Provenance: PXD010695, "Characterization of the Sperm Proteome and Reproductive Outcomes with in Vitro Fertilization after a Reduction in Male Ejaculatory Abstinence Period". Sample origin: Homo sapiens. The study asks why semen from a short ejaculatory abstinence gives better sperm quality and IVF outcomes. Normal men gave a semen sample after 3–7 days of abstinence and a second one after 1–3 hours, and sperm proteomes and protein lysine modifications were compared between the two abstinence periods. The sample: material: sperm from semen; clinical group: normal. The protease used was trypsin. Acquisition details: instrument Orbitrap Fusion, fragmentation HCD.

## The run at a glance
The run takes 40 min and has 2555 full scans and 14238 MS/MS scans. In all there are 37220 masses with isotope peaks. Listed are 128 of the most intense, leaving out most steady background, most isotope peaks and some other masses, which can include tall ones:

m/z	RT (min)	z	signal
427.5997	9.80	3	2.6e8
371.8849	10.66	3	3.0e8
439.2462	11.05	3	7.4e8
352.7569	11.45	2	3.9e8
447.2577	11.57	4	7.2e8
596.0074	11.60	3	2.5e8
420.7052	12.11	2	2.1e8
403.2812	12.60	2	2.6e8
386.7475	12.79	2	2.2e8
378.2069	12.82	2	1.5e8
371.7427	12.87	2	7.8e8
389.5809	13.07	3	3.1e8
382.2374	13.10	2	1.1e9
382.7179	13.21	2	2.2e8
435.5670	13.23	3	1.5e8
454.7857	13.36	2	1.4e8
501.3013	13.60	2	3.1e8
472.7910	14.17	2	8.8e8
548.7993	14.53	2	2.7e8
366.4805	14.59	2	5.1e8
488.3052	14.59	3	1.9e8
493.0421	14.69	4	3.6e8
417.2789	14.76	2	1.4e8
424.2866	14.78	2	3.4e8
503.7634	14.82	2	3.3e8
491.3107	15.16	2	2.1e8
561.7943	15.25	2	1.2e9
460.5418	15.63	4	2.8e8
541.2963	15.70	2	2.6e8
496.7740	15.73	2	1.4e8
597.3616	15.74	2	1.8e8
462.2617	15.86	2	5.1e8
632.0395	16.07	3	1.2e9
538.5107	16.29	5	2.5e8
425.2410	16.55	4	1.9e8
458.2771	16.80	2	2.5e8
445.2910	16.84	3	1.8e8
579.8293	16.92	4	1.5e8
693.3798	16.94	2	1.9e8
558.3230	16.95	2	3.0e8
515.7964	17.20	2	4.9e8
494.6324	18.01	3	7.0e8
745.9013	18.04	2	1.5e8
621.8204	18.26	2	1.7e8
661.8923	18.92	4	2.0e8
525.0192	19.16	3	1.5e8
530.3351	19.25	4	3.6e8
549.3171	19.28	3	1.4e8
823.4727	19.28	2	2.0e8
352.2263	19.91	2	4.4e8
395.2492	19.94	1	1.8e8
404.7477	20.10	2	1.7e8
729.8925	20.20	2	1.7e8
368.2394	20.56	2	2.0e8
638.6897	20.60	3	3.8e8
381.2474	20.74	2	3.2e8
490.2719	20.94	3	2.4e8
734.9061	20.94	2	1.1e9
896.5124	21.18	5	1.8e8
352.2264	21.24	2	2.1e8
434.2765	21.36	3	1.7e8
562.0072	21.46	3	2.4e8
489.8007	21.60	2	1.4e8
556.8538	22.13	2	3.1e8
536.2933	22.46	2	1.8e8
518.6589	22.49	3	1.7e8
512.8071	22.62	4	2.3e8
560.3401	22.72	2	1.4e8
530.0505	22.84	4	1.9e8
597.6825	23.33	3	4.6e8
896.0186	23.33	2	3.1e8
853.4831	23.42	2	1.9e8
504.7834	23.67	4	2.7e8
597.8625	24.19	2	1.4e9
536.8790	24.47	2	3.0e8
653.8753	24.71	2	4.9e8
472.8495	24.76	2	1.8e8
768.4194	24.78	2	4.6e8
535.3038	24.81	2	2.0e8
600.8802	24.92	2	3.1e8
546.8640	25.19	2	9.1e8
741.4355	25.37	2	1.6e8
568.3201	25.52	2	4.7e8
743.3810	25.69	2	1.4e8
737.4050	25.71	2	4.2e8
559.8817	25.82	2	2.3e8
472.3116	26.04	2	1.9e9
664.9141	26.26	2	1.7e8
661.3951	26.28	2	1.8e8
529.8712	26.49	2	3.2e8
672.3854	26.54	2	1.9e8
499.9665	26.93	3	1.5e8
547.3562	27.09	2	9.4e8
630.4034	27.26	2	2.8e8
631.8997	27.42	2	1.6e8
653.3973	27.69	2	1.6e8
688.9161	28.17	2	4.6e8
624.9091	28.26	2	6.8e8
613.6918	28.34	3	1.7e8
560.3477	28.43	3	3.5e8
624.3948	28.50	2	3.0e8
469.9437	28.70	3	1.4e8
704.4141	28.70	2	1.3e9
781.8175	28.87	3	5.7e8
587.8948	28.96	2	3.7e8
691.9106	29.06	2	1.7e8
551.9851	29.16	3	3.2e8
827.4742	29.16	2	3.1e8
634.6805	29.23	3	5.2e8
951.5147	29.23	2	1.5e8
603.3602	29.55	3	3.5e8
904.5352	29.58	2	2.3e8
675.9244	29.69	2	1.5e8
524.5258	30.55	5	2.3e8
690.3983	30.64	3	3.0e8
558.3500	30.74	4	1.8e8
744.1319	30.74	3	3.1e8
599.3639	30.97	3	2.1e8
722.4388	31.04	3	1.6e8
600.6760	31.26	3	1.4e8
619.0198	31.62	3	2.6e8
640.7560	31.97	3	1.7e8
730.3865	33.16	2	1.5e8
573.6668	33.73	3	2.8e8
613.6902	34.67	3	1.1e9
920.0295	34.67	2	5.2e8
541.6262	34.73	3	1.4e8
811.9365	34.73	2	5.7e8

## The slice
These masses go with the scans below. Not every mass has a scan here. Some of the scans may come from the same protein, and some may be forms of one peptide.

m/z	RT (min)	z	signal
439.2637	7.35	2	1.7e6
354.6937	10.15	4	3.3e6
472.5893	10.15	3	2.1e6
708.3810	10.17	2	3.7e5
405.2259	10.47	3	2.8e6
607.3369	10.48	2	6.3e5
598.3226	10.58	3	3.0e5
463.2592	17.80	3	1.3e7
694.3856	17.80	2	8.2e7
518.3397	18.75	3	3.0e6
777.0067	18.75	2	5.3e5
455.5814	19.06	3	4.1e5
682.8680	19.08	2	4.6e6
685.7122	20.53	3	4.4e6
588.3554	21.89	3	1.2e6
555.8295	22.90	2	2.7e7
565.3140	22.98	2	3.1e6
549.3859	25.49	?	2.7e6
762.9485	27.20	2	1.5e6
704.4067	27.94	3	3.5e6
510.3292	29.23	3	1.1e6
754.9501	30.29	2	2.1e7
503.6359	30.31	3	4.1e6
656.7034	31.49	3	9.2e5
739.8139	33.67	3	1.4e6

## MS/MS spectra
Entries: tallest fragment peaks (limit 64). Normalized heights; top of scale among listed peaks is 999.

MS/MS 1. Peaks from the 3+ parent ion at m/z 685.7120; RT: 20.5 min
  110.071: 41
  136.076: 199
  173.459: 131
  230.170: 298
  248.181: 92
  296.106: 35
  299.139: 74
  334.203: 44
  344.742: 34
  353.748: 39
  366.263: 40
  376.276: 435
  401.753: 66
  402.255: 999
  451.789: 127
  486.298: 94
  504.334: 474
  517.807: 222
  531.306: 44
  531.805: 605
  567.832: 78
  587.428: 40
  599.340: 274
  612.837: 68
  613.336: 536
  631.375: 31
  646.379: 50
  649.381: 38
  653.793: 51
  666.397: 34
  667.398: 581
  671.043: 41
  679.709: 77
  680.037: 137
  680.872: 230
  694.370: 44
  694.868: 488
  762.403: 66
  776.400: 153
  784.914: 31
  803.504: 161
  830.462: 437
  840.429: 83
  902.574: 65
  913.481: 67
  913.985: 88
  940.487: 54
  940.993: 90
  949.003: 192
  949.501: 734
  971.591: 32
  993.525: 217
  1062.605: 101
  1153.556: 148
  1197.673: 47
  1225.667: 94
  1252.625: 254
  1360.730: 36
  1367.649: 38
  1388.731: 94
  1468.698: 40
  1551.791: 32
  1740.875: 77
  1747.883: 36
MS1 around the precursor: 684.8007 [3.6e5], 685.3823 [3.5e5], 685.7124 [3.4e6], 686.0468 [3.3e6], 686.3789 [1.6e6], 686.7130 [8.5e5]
Candidate: (tmt)-K(tmt)TDVC(cam)YYYQK(tmt) [99%]
From: Beta-galactoside alpha-2,6-sialyltransferase 1 (ST6GAL1, P15907)
What each peak is:
ion	m/z
immonium Y	136.08
cleaved tag	230.17
y3^2+	334.20
b2^2+	344.74
y1	376.28
b3^2+	402.26
b4^2+	451.79
y2	504.33
b5^2+	531.81
b1	587.43
b6^2+	613.34
y3	667.40
prec-H2O^3+	679.71
prec-NH3^3+	680.04
b7^2+	694.87
b8^2+	776.40
b3	803.50
y4	830.46
b9^2+	840.43
b4	902.57
y5	993.53
b5	1062.61
y6	1153.56
a6	1197.67
b6	1225.67
y7	1252.63
a7	1360.73
y8	1367.65
b7	1388.73
y9	1468.70
b8	1551.79

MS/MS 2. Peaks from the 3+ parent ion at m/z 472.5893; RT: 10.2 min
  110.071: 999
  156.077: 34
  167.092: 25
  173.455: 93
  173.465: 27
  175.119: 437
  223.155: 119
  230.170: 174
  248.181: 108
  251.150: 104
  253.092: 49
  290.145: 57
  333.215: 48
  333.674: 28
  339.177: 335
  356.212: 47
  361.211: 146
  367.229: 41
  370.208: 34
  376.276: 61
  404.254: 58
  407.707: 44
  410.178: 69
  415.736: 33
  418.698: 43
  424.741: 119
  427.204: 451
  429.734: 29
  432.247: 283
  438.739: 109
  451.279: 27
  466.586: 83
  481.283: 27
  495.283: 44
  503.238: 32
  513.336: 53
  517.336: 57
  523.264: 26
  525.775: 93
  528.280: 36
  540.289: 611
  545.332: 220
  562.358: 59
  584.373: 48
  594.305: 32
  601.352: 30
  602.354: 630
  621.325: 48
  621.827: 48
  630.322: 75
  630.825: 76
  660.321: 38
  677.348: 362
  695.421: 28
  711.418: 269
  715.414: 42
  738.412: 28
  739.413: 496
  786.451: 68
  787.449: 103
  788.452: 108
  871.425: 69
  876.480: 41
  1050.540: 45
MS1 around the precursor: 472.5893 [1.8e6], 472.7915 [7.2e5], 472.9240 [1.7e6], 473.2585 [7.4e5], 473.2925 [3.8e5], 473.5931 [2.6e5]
Candidate: (tmt)-MAIGHHIHDR [99%]
From: Myeloid leukemia factor 1 (MLF1, P58340)
What each peak is:
ion	m/z
immonium H	110.07
y1	175.12
int HI-CO	223.16
cleaved tag	230.17
int HI	251.15
int HD	253.09
y2	290.15
a1	333.22
y5^2+	339.18
b1	361.21
b5^2+	370.21
a2	404.25
y6^2+	407.71
y3-NH3	410.18
y3	427.20
b6-H2O^2+	429.73
b2	432.25
b6^2+	438.74
prec-H2O^3+	466.59
b7^2+	495.28
int HIHD	503.24
a3	517.34
y4-NH3	523.26
y9^2+	528.28
y4	540.29
b3	545.33
b4	602.35
b9^2+	621.33
b9^2+ isotope	621.83
y5-NH3	660.32
y5	677.35
a5	711.42
b5	739.41
y7	871.43

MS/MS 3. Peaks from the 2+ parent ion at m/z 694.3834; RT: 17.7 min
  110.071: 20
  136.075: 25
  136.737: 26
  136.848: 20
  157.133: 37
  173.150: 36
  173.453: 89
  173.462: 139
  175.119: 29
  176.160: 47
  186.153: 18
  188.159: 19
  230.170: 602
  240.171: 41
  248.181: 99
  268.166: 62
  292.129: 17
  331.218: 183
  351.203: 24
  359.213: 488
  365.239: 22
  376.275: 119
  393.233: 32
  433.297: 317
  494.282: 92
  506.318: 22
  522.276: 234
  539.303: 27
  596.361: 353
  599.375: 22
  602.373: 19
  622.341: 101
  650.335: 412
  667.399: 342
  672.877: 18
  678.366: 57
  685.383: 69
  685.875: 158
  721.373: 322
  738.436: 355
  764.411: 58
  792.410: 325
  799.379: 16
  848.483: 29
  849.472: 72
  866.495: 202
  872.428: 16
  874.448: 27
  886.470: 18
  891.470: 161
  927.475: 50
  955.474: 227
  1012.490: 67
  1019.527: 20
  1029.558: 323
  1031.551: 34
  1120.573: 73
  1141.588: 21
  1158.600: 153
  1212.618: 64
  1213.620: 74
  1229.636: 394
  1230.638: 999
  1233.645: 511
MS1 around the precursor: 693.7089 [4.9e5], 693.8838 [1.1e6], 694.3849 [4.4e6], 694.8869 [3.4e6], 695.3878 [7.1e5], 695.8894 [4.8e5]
Candidate: (tmt)-EYQAAYGK(tmt) [99%]
From: Annexin A3 (ANXA3, P12429)
What each peak is:
ion	m/z
immonium Y	136.08
cleaved tag	230.17
int YQ	292.13
a1	331.22
b1	359.21
y1	376.28
y2	433.30
a2	494.28
b2	522.28
y3	596.36
a3	622.34
b3	650.34
y4	667.40
prec-H2O^2+	685.38
prec-NH3^2+	685.88
b4	721.37
y5	738.44
a5	764.41
b5	792.41
y6-NH3	849.47
y6	866.50
a6	927.48
b6	955.47
b7	1012.49
y7	1029.56

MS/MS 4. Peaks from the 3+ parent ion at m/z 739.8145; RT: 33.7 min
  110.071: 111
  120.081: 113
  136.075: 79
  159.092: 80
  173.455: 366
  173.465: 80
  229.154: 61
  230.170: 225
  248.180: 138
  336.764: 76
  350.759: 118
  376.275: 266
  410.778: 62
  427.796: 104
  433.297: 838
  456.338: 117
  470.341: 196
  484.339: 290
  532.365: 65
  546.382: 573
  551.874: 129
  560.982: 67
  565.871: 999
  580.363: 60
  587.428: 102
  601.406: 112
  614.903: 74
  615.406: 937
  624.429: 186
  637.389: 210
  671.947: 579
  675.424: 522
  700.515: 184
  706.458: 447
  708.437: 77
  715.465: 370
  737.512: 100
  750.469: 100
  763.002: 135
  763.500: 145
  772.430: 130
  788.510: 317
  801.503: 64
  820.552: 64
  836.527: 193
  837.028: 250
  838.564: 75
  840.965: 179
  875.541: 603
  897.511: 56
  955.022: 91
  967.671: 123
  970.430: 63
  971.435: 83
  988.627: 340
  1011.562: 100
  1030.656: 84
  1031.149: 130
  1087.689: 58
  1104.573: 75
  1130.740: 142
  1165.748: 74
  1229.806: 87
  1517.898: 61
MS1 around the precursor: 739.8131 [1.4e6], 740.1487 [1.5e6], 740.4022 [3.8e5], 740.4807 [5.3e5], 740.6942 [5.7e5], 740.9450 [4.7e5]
Candidate: (tmt)-K(tmt)IPGIYVLSLEIGK(tmt) [99%]
From: Palmitoyl-protein thioesterase 1 (PPT1, P50897)
What each peak is:
ion	m/z
immonium Y	136.08
cleaved tag	230.17
b2^2+	350.76
y1	376.28
b4^2+	427.80
y2	433.30
b5^2+	484.34
y3	546.38
b6^2+	565.87
b1	587.43
b7^2+	615.41
b8^2+	671.95
y4	675.42
b2	700.52
b9-H2O^2+	706.46
b9^2+	715.47
b10-H2O^2+	763.00
b10-H2O^2+ isotope	763.50
y5	788.51
b11^2+	836.53
b11^2+ isotope	837.03
y6	875.54
b5	967.67
y7	988.63
y8	1087.69
b6	1130.74
b7	1229.81

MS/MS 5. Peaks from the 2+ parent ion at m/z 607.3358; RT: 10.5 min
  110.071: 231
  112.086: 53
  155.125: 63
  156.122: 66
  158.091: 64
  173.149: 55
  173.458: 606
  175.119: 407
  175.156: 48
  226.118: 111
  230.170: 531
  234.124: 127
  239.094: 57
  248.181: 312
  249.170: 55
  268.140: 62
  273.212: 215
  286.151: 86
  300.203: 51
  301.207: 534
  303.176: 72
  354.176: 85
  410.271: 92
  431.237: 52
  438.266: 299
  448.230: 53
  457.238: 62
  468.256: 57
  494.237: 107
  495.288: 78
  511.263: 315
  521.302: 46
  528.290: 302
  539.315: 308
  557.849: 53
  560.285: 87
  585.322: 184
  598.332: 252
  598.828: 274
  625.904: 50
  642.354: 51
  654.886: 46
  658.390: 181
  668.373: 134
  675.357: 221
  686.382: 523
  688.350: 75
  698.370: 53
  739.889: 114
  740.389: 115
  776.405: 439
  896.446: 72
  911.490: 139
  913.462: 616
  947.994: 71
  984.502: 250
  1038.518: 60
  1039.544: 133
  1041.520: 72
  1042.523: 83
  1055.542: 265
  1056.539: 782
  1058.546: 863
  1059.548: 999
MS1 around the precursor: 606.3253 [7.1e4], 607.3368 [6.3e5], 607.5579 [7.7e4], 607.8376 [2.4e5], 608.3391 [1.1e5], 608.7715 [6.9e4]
Candidate: (tmt)-AHTFPQQR [99%]
From: Testis anion transporter 1 (SLC26A8, Q96RN1)
What each peak is:
ion	m/z
immonium H	110.07
immonium R-NH3	112.09
y1-NH3	158.09
y1	175.12
int PQ	226.12
cleaved tag	230.17
a1	273.21
y2-NH3	286.15
b1	301.21
y2	303.18
int PQQ	354.18
a2	410.27
y3	431.24
b2	438.27
y7-H2O^2+	448.23
y7^2+	457.24
y4-NH3	511.26
b3-H2O	521.30
y4	528.29
b3	539.32
prec-H2O^2+	598.33
prec-NH3^2+	598.83
a4	658.39
b4-H2O	668.37
y5	675.36
b4	686.38
y6	776.41
y7-NH3	896.45
b6	911.49
y7	913.46
b7	1039.54

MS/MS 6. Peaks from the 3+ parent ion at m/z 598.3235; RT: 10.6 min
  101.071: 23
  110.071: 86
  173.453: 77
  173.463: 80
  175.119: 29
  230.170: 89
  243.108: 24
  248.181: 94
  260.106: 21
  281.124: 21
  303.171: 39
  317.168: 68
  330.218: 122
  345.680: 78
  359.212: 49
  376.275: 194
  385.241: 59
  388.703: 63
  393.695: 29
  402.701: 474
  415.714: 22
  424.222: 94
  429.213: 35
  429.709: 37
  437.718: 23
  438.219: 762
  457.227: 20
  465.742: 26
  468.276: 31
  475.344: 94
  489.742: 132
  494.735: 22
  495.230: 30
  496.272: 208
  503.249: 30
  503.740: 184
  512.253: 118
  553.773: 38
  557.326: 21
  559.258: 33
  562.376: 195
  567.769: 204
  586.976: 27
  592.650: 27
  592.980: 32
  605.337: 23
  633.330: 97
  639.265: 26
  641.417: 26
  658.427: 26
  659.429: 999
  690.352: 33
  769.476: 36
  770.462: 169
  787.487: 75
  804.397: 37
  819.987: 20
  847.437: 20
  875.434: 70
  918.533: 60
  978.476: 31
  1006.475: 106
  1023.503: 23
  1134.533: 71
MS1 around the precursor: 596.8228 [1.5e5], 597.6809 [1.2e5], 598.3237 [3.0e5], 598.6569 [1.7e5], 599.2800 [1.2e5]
Candidate: (tmt)-EHHGNAMQPSVK(tmt) [99%]
From: Phytanoyl-CoA hydroxylase-interacting protein-like (PHYHIPL, Q96FC7)
What each peak is:
ion	m/z
immonium Q	101.07
immonium H	110.07
cleaved tag	230.17
int GNA	243.11
int MQ	260.11
b3^2+	317.17
y4^2+	330.22
b4^2+	345.68
b1	359.21
y1	376.28
y5-H2O^2+	385.24
b5-H2O^2+	393.70
b5^2+	402.70
b6-H2O^2+	429.21
b6-NH3^2+	429.71
b6^2+	438.22
a2	468.28
y2	475.34
b7-H2O^2+	494.74
b7-NH3^2+	495.23
b2	496.27
b7^2+	503.74
b8-NH3^2+	559.26
y3	562.38
b8^2+	567.77
prec-NH3^3+	592.65
prec-NH3^3+ isotope	592.98
a3	605.34
b3	633.33
y4-H2O	641.42
y4	659.43
b4	690.35
y5-H2O	769.48
y5-NH3	770.46
y5	787.49
b5	804.40
a6	847.44
b6	875.43
y6	918.53
a7	978.48
b7	1006.48
b8	1134.53

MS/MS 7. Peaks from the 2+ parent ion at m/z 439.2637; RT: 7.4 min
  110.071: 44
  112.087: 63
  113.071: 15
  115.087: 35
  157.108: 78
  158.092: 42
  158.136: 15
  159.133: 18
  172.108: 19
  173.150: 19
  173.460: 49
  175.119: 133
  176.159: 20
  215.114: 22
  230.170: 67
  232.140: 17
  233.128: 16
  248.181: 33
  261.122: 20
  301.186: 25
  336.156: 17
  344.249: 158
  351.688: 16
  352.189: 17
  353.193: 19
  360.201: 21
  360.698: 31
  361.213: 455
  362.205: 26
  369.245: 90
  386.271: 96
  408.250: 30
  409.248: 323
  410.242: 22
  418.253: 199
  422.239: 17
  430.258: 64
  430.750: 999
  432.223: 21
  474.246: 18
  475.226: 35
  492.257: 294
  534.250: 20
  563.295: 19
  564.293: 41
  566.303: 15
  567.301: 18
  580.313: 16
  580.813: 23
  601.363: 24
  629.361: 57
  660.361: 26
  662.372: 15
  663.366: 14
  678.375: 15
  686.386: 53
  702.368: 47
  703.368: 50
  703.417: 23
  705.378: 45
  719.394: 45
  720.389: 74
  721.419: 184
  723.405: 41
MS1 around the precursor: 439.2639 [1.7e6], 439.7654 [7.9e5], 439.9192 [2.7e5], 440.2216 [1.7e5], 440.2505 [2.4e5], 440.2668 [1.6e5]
Candidate: none found

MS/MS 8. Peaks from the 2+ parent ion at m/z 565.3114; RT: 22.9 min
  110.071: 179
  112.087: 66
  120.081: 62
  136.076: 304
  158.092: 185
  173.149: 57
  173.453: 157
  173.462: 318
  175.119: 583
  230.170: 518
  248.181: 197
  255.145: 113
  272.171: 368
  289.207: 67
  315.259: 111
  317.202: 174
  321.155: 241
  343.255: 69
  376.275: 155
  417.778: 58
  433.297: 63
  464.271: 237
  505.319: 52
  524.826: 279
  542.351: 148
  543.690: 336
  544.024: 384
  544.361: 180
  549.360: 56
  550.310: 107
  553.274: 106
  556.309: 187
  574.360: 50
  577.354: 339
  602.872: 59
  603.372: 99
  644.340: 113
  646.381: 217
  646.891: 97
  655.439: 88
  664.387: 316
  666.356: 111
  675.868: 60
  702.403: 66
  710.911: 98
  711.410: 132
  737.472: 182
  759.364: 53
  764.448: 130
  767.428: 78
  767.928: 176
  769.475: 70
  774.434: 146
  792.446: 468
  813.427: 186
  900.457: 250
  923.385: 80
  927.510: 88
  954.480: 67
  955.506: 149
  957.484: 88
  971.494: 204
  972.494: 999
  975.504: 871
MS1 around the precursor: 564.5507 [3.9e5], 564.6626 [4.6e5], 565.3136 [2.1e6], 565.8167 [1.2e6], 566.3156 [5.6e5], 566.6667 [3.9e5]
Candidate: (tmt)-SFLSQYR [90%]
From: Spermatogenesis-associated protein 7 (SPATA7, Q9P0W8)
What each peak is:
ion	m/z
immonium R-NH3	112.09
immonium F	120.08
immonium Y	136.08
y1-NH3	158.09
y1	175.12
cleaved tag	230.17
a1	289.21
b1	317.20
y2-NH3	321.16
b2	464.27
a3	549.36
y4	553.27
prec-H2O^2+	556.31
b3	577.35
b4-H2O	646.38
b4	664.39
y5	666.36
a5	764.45
b5-H2O	774.43
b5	792.45
y6	813.43
a6	927.51
b6	955.51

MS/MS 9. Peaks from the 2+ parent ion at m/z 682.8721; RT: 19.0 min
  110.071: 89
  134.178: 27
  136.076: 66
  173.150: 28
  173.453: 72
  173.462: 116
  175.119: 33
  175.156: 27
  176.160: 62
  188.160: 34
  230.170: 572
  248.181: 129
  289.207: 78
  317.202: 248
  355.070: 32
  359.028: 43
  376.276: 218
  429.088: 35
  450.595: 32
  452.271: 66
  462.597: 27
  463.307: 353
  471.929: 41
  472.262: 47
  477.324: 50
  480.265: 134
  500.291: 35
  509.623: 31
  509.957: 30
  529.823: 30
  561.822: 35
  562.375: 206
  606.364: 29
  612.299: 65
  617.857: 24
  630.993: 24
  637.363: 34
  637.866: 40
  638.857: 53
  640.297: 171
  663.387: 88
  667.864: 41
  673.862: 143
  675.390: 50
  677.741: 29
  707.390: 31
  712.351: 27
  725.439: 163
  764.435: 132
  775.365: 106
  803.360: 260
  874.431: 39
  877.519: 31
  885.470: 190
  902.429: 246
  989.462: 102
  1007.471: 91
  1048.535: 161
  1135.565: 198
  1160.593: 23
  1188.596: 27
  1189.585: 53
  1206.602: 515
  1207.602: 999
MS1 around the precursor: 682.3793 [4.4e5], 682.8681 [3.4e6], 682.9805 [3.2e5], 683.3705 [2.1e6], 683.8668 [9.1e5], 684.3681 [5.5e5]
Candidate: (tmt)-SYC(cam)YVSK(tmt) [99%]
From: Isopentenyl-diphosphate Delta-isomerase 1 (IDI1, Q13907)
What each peak is:
ion	m/z
immonium Y	136.08
cleaved tag	230.17
a1	289.21
b1	317.20
y1	376.28
a2	452.27
y2	463.31
b2	480.27
y3	562.38
a3	612.30
b3	640.30
prec-H2O^2+	673.86
y4	725.44
a4	775.37
b4	803.36
a5	874.43
y5	885.47
b5	902.43
b6	989.46
y6	1048.54

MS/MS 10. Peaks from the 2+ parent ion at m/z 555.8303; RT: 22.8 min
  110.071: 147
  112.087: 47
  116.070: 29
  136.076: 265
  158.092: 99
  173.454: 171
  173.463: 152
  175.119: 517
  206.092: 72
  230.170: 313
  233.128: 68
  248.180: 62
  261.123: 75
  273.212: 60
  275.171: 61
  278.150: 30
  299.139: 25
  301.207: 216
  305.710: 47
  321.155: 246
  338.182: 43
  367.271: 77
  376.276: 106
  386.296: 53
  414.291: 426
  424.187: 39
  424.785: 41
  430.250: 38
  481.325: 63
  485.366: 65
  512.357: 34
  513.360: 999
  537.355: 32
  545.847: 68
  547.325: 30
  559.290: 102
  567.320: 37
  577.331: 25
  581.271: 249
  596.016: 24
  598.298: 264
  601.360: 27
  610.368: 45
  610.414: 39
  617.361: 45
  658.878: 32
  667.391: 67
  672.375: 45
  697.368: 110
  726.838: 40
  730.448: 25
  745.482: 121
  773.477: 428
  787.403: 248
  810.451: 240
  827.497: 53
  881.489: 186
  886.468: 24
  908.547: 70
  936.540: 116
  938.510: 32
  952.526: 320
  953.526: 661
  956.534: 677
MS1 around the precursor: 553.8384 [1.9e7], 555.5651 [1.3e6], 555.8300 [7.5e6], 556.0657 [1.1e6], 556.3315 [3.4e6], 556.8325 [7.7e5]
Candidate: (tmt)-ALVPYYR [99%]
From: Parkin coregulated gene protein (PACRG, Q96M98) (or a close relative)
What each peak is:
ion	m/z
immonium R-NH3	112.09
immonium Y	136.08
y1-NH3	158.09
y1	175.12
cleaved tag	230.17
int PY-CO	233.13
int PY	261.12
a1	273.21
b1	301.21
y2-NH3	321.16
y2	338.18
a2	386.30
b2	414.29
int PYY	424.19
a3	485.37
b3	513.36
y4-NH3	581.27
y4	598.30
b4	610.41
y5	697.37
a5	745.48
b5	773.48
y6	810.45
a6	908.55
b6	936.54

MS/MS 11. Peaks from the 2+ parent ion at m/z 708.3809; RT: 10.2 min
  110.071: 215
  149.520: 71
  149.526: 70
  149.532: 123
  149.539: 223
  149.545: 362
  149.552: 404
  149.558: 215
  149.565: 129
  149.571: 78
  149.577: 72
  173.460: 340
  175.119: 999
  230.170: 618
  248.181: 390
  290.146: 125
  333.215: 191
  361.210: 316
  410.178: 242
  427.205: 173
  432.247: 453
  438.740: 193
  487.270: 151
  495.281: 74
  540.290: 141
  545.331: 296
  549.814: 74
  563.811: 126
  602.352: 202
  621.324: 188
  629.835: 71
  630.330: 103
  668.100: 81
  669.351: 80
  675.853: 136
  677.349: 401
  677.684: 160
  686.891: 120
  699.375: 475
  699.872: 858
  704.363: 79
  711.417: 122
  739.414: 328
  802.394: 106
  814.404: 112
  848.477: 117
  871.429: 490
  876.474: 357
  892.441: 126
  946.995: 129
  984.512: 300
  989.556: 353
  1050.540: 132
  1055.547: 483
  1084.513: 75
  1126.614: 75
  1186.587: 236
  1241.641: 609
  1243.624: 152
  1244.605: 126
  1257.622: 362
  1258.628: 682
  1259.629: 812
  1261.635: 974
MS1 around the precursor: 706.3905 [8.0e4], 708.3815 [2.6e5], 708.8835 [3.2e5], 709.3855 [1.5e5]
The same neutral mass as scan 2, in a different charge state and at about the same time. Recurring here: scan 2's b7^2+, b9^2+, y1, y2, y3, y4, y5 and y7.
Candidate: (tmt)-MAIGHHIHDR [99%]
From: Myeloid leukemia factor 1 (MLF1, P58340)
What each peak is:
ion	m/z
immonium H	110.07
y1	175.12
cleaved tag	230.17
y2	290.15
a1	333.22
b1	361.21
y3-NH3	410.18
y3	427.21
b2	432.25
b6^2+	438.74
b7^2+	495.28
y4	540.29
b3	545.33
b8^2+	563.81
b4	602.35
b9^2+	621.32
y5	677.35
prec-H2O^2+	699.38
prec-NH3^2+	699.87
a5	711.42
b5	739.41
y6	814.40
a6	848.48
y7	871.43
b6	876.47
y8	984.51
b7	989.56
y9	1055.55
b8	1126.61
b9	1241.64

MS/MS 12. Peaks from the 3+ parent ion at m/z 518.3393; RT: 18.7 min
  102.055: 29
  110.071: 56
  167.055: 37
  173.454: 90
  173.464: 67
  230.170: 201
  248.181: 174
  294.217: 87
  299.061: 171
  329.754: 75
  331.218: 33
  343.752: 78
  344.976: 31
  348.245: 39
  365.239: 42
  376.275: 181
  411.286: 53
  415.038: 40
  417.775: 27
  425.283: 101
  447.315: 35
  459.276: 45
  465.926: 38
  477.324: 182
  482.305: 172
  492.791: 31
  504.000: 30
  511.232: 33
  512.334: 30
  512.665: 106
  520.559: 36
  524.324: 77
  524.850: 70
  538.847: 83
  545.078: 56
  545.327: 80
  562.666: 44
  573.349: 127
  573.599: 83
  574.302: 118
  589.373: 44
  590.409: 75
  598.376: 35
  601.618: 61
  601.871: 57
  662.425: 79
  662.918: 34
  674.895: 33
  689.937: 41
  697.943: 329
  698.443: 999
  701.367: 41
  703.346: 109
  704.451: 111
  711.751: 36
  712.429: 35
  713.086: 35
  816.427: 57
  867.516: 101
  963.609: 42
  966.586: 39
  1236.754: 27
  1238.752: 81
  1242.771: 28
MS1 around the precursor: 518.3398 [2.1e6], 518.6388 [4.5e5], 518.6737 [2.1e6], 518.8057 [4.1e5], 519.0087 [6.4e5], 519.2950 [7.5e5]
Candidate: (tmt)-K(tmt)VYNITK(tmt) [99%]
From: Acyl-CoA 6-desaturase (FADS2, O95864)
What each peak is:
ion	m/z
cleaved tag	230.17
b1^2+	294.22
b2^2+	343.75
y1	376.28
b3^2+	425.28
y2	477.32
b4^2+	482.31
prec-H2O^3+	512.33
prec-NH3^3+	512.67
b5^2+	538.85
b6^2+	589.37
y3	590.41
y4	704.45
y5	867.52
b4	963.61
y6	966.59

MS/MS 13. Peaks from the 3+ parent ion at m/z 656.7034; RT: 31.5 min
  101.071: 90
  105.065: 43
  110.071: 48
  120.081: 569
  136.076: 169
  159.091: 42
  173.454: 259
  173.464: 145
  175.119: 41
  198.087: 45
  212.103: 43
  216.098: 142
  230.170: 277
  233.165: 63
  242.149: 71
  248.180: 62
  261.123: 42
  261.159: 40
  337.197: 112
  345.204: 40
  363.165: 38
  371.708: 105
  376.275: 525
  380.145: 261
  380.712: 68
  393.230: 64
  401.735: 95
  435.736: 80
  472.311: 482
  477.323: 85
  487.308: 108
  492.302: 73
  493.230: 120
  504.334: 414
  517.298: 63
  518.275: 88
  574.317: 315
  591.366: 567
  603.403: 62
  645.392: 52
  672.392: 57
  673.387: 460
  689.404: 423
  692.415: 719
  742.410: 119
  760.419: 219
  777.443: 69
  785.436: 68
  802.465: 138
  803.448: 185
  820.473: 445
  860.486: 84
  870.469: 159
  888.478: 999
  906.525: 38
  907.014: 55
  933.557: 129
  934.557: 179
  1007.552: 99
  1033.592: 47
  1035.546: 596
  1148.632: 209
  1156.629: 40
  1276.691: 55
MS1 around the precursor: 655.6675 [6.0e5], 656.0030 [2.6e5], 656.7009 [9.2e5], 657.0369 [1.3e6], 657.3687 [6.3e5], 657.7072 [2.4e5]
Candidate: (tmt)-WTGVSQFLQTSQK(tmt) [99%]
From: Ethanolamine-phosphate cytidylyltransferase (PCYT2, Q99447)
What each peak is:
ion	m/z
immonium Q	101.07
immonium F	120.08
immonium W	159.09
int SQ-H2O	198.09
int SQ	216.10
cleaved tag	230.17
int FL-CO	233.17
int LQ	242.15
int FL	261.16
int SQF	363.17
y1	376.28
y5-H2O^2+	401.74
y2-NH3	487.31
y2	504.33
b2	517.30
b3	574.32
y3	591.37
a4	645.39
b4	673.39
y4	692.42
b5-H2O	742.41
b5	760.42
y5-H2O	802.47
y5-NH3	803.45
y5	820.47
a6	860.49
b6-H2O	870.47
b6	888.48
y6	933.56
a7	1007.55
b7	1035.55
b8	1148.63
b9	1276.69

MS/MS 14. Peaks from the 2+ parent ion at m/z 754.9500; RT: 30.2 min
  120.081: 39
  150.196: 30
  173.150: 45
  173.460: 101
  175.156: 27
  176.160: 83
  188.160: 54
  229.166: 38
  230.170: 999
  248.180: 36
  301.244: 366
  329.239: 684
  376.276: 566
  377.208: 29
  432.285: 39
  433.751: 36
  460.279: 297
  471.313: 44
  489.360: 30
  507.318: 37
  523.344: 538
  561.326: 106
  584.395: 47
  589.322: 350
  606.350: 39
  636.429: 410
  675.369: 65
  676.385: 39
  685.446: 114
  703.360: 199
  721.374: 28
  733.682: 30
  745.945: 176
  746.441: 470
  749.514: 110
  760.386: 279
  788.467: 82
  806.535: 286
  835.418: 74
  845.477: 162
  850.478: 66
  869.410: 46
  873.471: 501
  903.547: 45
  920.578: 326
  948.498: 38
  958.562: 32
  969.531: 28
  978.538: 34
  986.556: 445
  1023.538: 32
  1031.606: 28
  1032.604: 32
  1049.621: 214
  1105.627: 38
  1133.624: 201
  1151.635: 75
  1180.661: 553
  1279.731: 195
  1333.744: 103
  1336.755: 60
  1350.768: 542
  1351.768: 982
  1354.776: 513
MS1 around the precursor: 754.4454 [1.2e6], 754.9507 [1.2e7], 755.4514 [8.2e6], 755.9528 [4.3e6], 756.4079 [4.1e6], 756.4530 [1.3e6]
Candidate: (tmt)-VMENGLLFK(tmt) [99%]
From: Glycerol-3-phosphate dehydrogenase 1-like protein (GPD1L, Q8N335)
What each peak is:
ion	m/z
immonium F	120.08
cleaved tag	230.17
a1	301.24
b1	329.24
y1	376.28
a2	432.29
b2	460.28
y2	523.34
a3	561.33
b3	589.32
y3	636.43
a4	675.37
b4	703.36
prec-H2O^2+	745.95
prec-NH3^2+	746.44
y4	749.51
b5	760.39
y5	806.54
a6	845.48
b6	873.47
y6-NH3	903.55
y6	920.58
a7	958.56
b7-NH3	969.53
b7	986.56
y7-H2O	1031.61
y7-H2O isotope	1032.60
y7	1049.62
a8	1105.63
b8	1133.62
y8	1180.66

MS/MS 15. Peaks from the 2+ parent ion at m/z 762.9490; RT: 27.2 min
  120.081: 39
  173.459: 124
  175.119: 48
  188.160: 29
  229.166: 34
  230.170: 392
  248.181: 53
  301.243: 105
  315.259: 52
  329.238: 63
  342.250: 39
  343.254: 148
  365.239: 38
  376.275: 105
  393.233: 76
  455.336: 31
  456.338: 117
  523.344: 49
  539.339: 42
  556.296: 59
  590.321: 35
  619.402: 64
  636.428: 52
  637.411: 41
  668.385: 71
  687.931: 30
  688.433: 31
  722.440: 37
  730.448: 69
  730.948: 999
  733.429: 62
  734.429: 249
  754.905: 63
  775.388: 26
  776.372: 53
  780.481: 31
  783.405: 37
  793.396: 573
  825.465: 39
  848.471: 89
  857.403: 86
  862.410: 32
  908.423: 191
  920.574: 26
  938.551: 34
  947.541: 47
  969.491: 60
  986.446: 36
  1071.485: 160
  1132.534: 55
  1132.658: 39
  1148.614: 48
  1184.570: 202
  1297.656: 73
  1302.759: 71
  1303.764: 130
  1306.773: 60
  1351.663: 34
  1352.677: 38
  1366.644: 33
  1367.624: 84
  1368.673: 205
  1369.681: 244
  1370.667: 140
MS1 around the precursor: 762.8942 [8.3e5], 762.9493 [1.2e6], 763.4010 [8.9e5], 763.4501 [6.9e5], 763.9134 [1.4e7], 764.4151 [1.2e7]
Relative to scan 14, this peptide measures about 16.00 Da heavier. Recurring here: that scan's b1, y1, y2, y3 and y6.
Candidate: (tmt)-VM(ox)ENGLLFK(tmt) [90%]
From: Glycerol-3-phosphate dehydrogenase 1-like protein (GPD1L, Q8N335)
What each peak is:
ion	m/z
immonium F	120.08
cleaved tag	230.17
a1	301.24
b1	329.24
y1	376.28
y2	523.34
y8-NH3^2+	590.32
y3-NH3	619.40
y3	636.43
prec-CH4SO^2+	730.95
b6-CH4SO	825.47
y6	920.57
b7-CH4SO	938.55
y8-CH4SO	1132.66

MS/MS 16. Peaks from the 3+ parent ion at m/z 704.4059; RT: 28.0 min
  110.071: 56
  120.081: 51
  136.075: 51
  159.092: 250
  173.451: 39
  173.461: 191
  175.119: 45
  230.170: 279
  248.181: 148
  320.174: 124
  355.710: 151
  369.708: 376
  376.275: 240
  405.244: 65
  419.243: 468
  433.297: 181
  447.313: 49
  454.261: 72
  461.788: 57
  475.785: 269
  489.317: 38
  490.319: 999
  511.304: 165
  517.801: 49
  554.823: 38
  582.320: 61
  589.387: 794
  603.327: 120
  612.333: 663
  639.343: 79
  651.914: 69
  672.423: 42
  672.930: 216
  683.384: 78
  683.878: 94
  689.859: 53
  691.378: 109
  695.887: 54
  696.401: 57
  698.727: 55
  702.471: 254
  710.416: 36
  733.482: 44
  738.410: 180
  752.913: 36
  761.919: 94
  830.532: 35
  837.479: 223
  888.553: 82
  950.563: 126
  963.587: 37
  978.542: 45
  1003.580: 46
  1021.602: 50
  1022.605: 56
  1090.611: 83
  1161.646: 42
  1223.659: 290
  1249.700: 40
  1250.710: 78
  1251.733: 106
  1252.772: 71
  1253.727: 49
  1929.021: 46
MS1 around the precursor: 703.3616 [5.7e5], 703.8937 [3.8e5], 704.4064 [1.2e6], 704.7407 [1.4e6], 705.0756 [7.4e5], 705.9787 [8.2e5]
Candidate: (tmt)-SHQGVVIASDWLVGGK(tmt) [99%]
From: WD repeat-containing protein 37 (WDR37, Q9Y2I8)
What each peak is:
ion	m/z
immonium H	110.07
immonium W	159.09
cleaved tag	230.17
b4^2+	320.17
b5^2+	369.71
y1	376.28
b6^2+	419.24
y2	433.30
b2	454.26
b7^2+	475.79
y3	490.32
b8^2+	511.30
b9^2+	554.82
b3	582.32
y4	589.39
b10-H2O^2+	603.33
b10^2+	612.33
b4	639.34
prec-NH3^3+	698.73
y5	702.47
a5	710.42
b5	738.41
b12-H2O^2+	752.91
b12^2+	761.92
b6	837.48
y6	888.55
b7	950.56
y7	1003.58
b8	1021.60
b8 isotope	1022.61
y8	1090.61
y9	1161.65
b10	1223.66

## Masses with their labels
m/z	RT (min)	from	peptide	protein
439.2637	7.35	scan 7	unassigned	-
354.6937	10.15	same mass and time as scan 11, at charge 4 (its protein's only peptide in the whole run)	(tmt)-MAIGHHIHDR	MLF1 (rests on one peptide)
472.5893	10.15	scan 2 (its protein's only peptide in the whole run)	(tmt)-MAIGHHIHDR	MLF1 (rests on one peptide)
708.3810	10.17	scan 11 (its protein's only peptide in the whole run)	(tmt)-MAIGHHIHDR	MLF1 (rests on one peptide)
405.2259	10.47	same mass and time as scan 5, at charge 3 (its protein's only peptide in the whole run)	(tmt)-AHTFPQQR	SLC26A8 (rests on one peptide)
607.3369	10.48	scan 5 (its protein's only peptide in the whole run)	(tmt)-AHTFPQQR	SLC26A8 (rests on one peptide)
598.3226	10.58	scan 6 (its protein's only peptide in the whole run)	(tmt)-EHHGNAMQPSVK(tmt)	PHYHIPL (rests on one peptide)
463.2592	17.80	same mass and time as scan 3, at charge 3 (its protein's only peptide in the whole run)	(tmt)-EYQAAYGK(tmt)	ANXA3 (rests on one peptide)
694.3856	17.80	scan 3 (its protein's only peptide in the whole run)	(tmt)-EYQAAYGK(tmt)	ANXA3 (rests on one peptide)
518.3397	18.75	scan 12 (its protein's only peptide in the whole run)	(tmt)-K(tmt)VYNITK(tmt)	FADS2 (rests on one peptide)
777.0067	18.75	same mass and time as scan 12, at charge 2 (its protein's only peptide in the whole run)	(tmt)-K(tmt)VYNITK(tmt)	FADS2 (rests on one peptide)
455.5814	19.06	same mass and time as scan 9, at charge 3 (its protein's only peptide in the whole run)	(tmt)-SYC(cam)YVSK(tmt)	IDI1 (rests on one peptide)
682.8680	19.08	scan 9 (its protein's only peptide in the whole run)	(tmt)-SYC(cam)YVSK(tmt)	IDI1 (rests on one peptide)
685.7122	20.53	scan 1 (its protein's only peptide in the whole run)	(tmt)-K(tmt)TDVC(cam)YYYQK(tmt)	ST6GAL1 (rests on one peptide)
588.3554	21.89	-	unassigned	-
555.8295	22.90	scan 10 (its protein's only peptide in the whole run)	(tmt)-ALVPYYR	PACRG (or a close relative) (rests on one peptide)
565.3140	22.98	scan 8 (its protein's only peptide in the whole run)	(tmt)-SFLSQYR	SPATA7 (rests on one peptide)
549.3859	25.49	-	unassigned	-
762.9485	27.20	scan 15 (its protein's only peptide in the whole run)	(tmt)-VM(ox)ENGLLFK(tmt)	GPD1L (rests on one peptide)
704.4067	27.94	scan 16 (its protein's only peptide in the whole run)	(tmt)-SHQGVVIASDWLVGGK(tmt)	WDR37 (rests on one peptide)
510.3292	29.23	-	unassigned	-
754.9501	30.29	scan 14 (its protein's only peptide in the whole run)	(tmt)-VMENGLLFK(tmt)	GPD1L (rests on one peptide)
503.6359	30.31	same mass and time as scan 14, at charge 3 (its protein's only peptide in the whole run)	(tmt)-VMENGLLFK(tmt)	GPD1L (rests on one peptide)
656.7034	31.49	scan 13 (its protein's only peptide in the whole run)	(tmt)-WTGVSQFLQTSQK(tmt)	PCYT2 (rests on one peptide)
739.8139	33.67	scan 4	(tmt)-K(tmt)IPGIYVLSLEIGK(tmt)	PPT1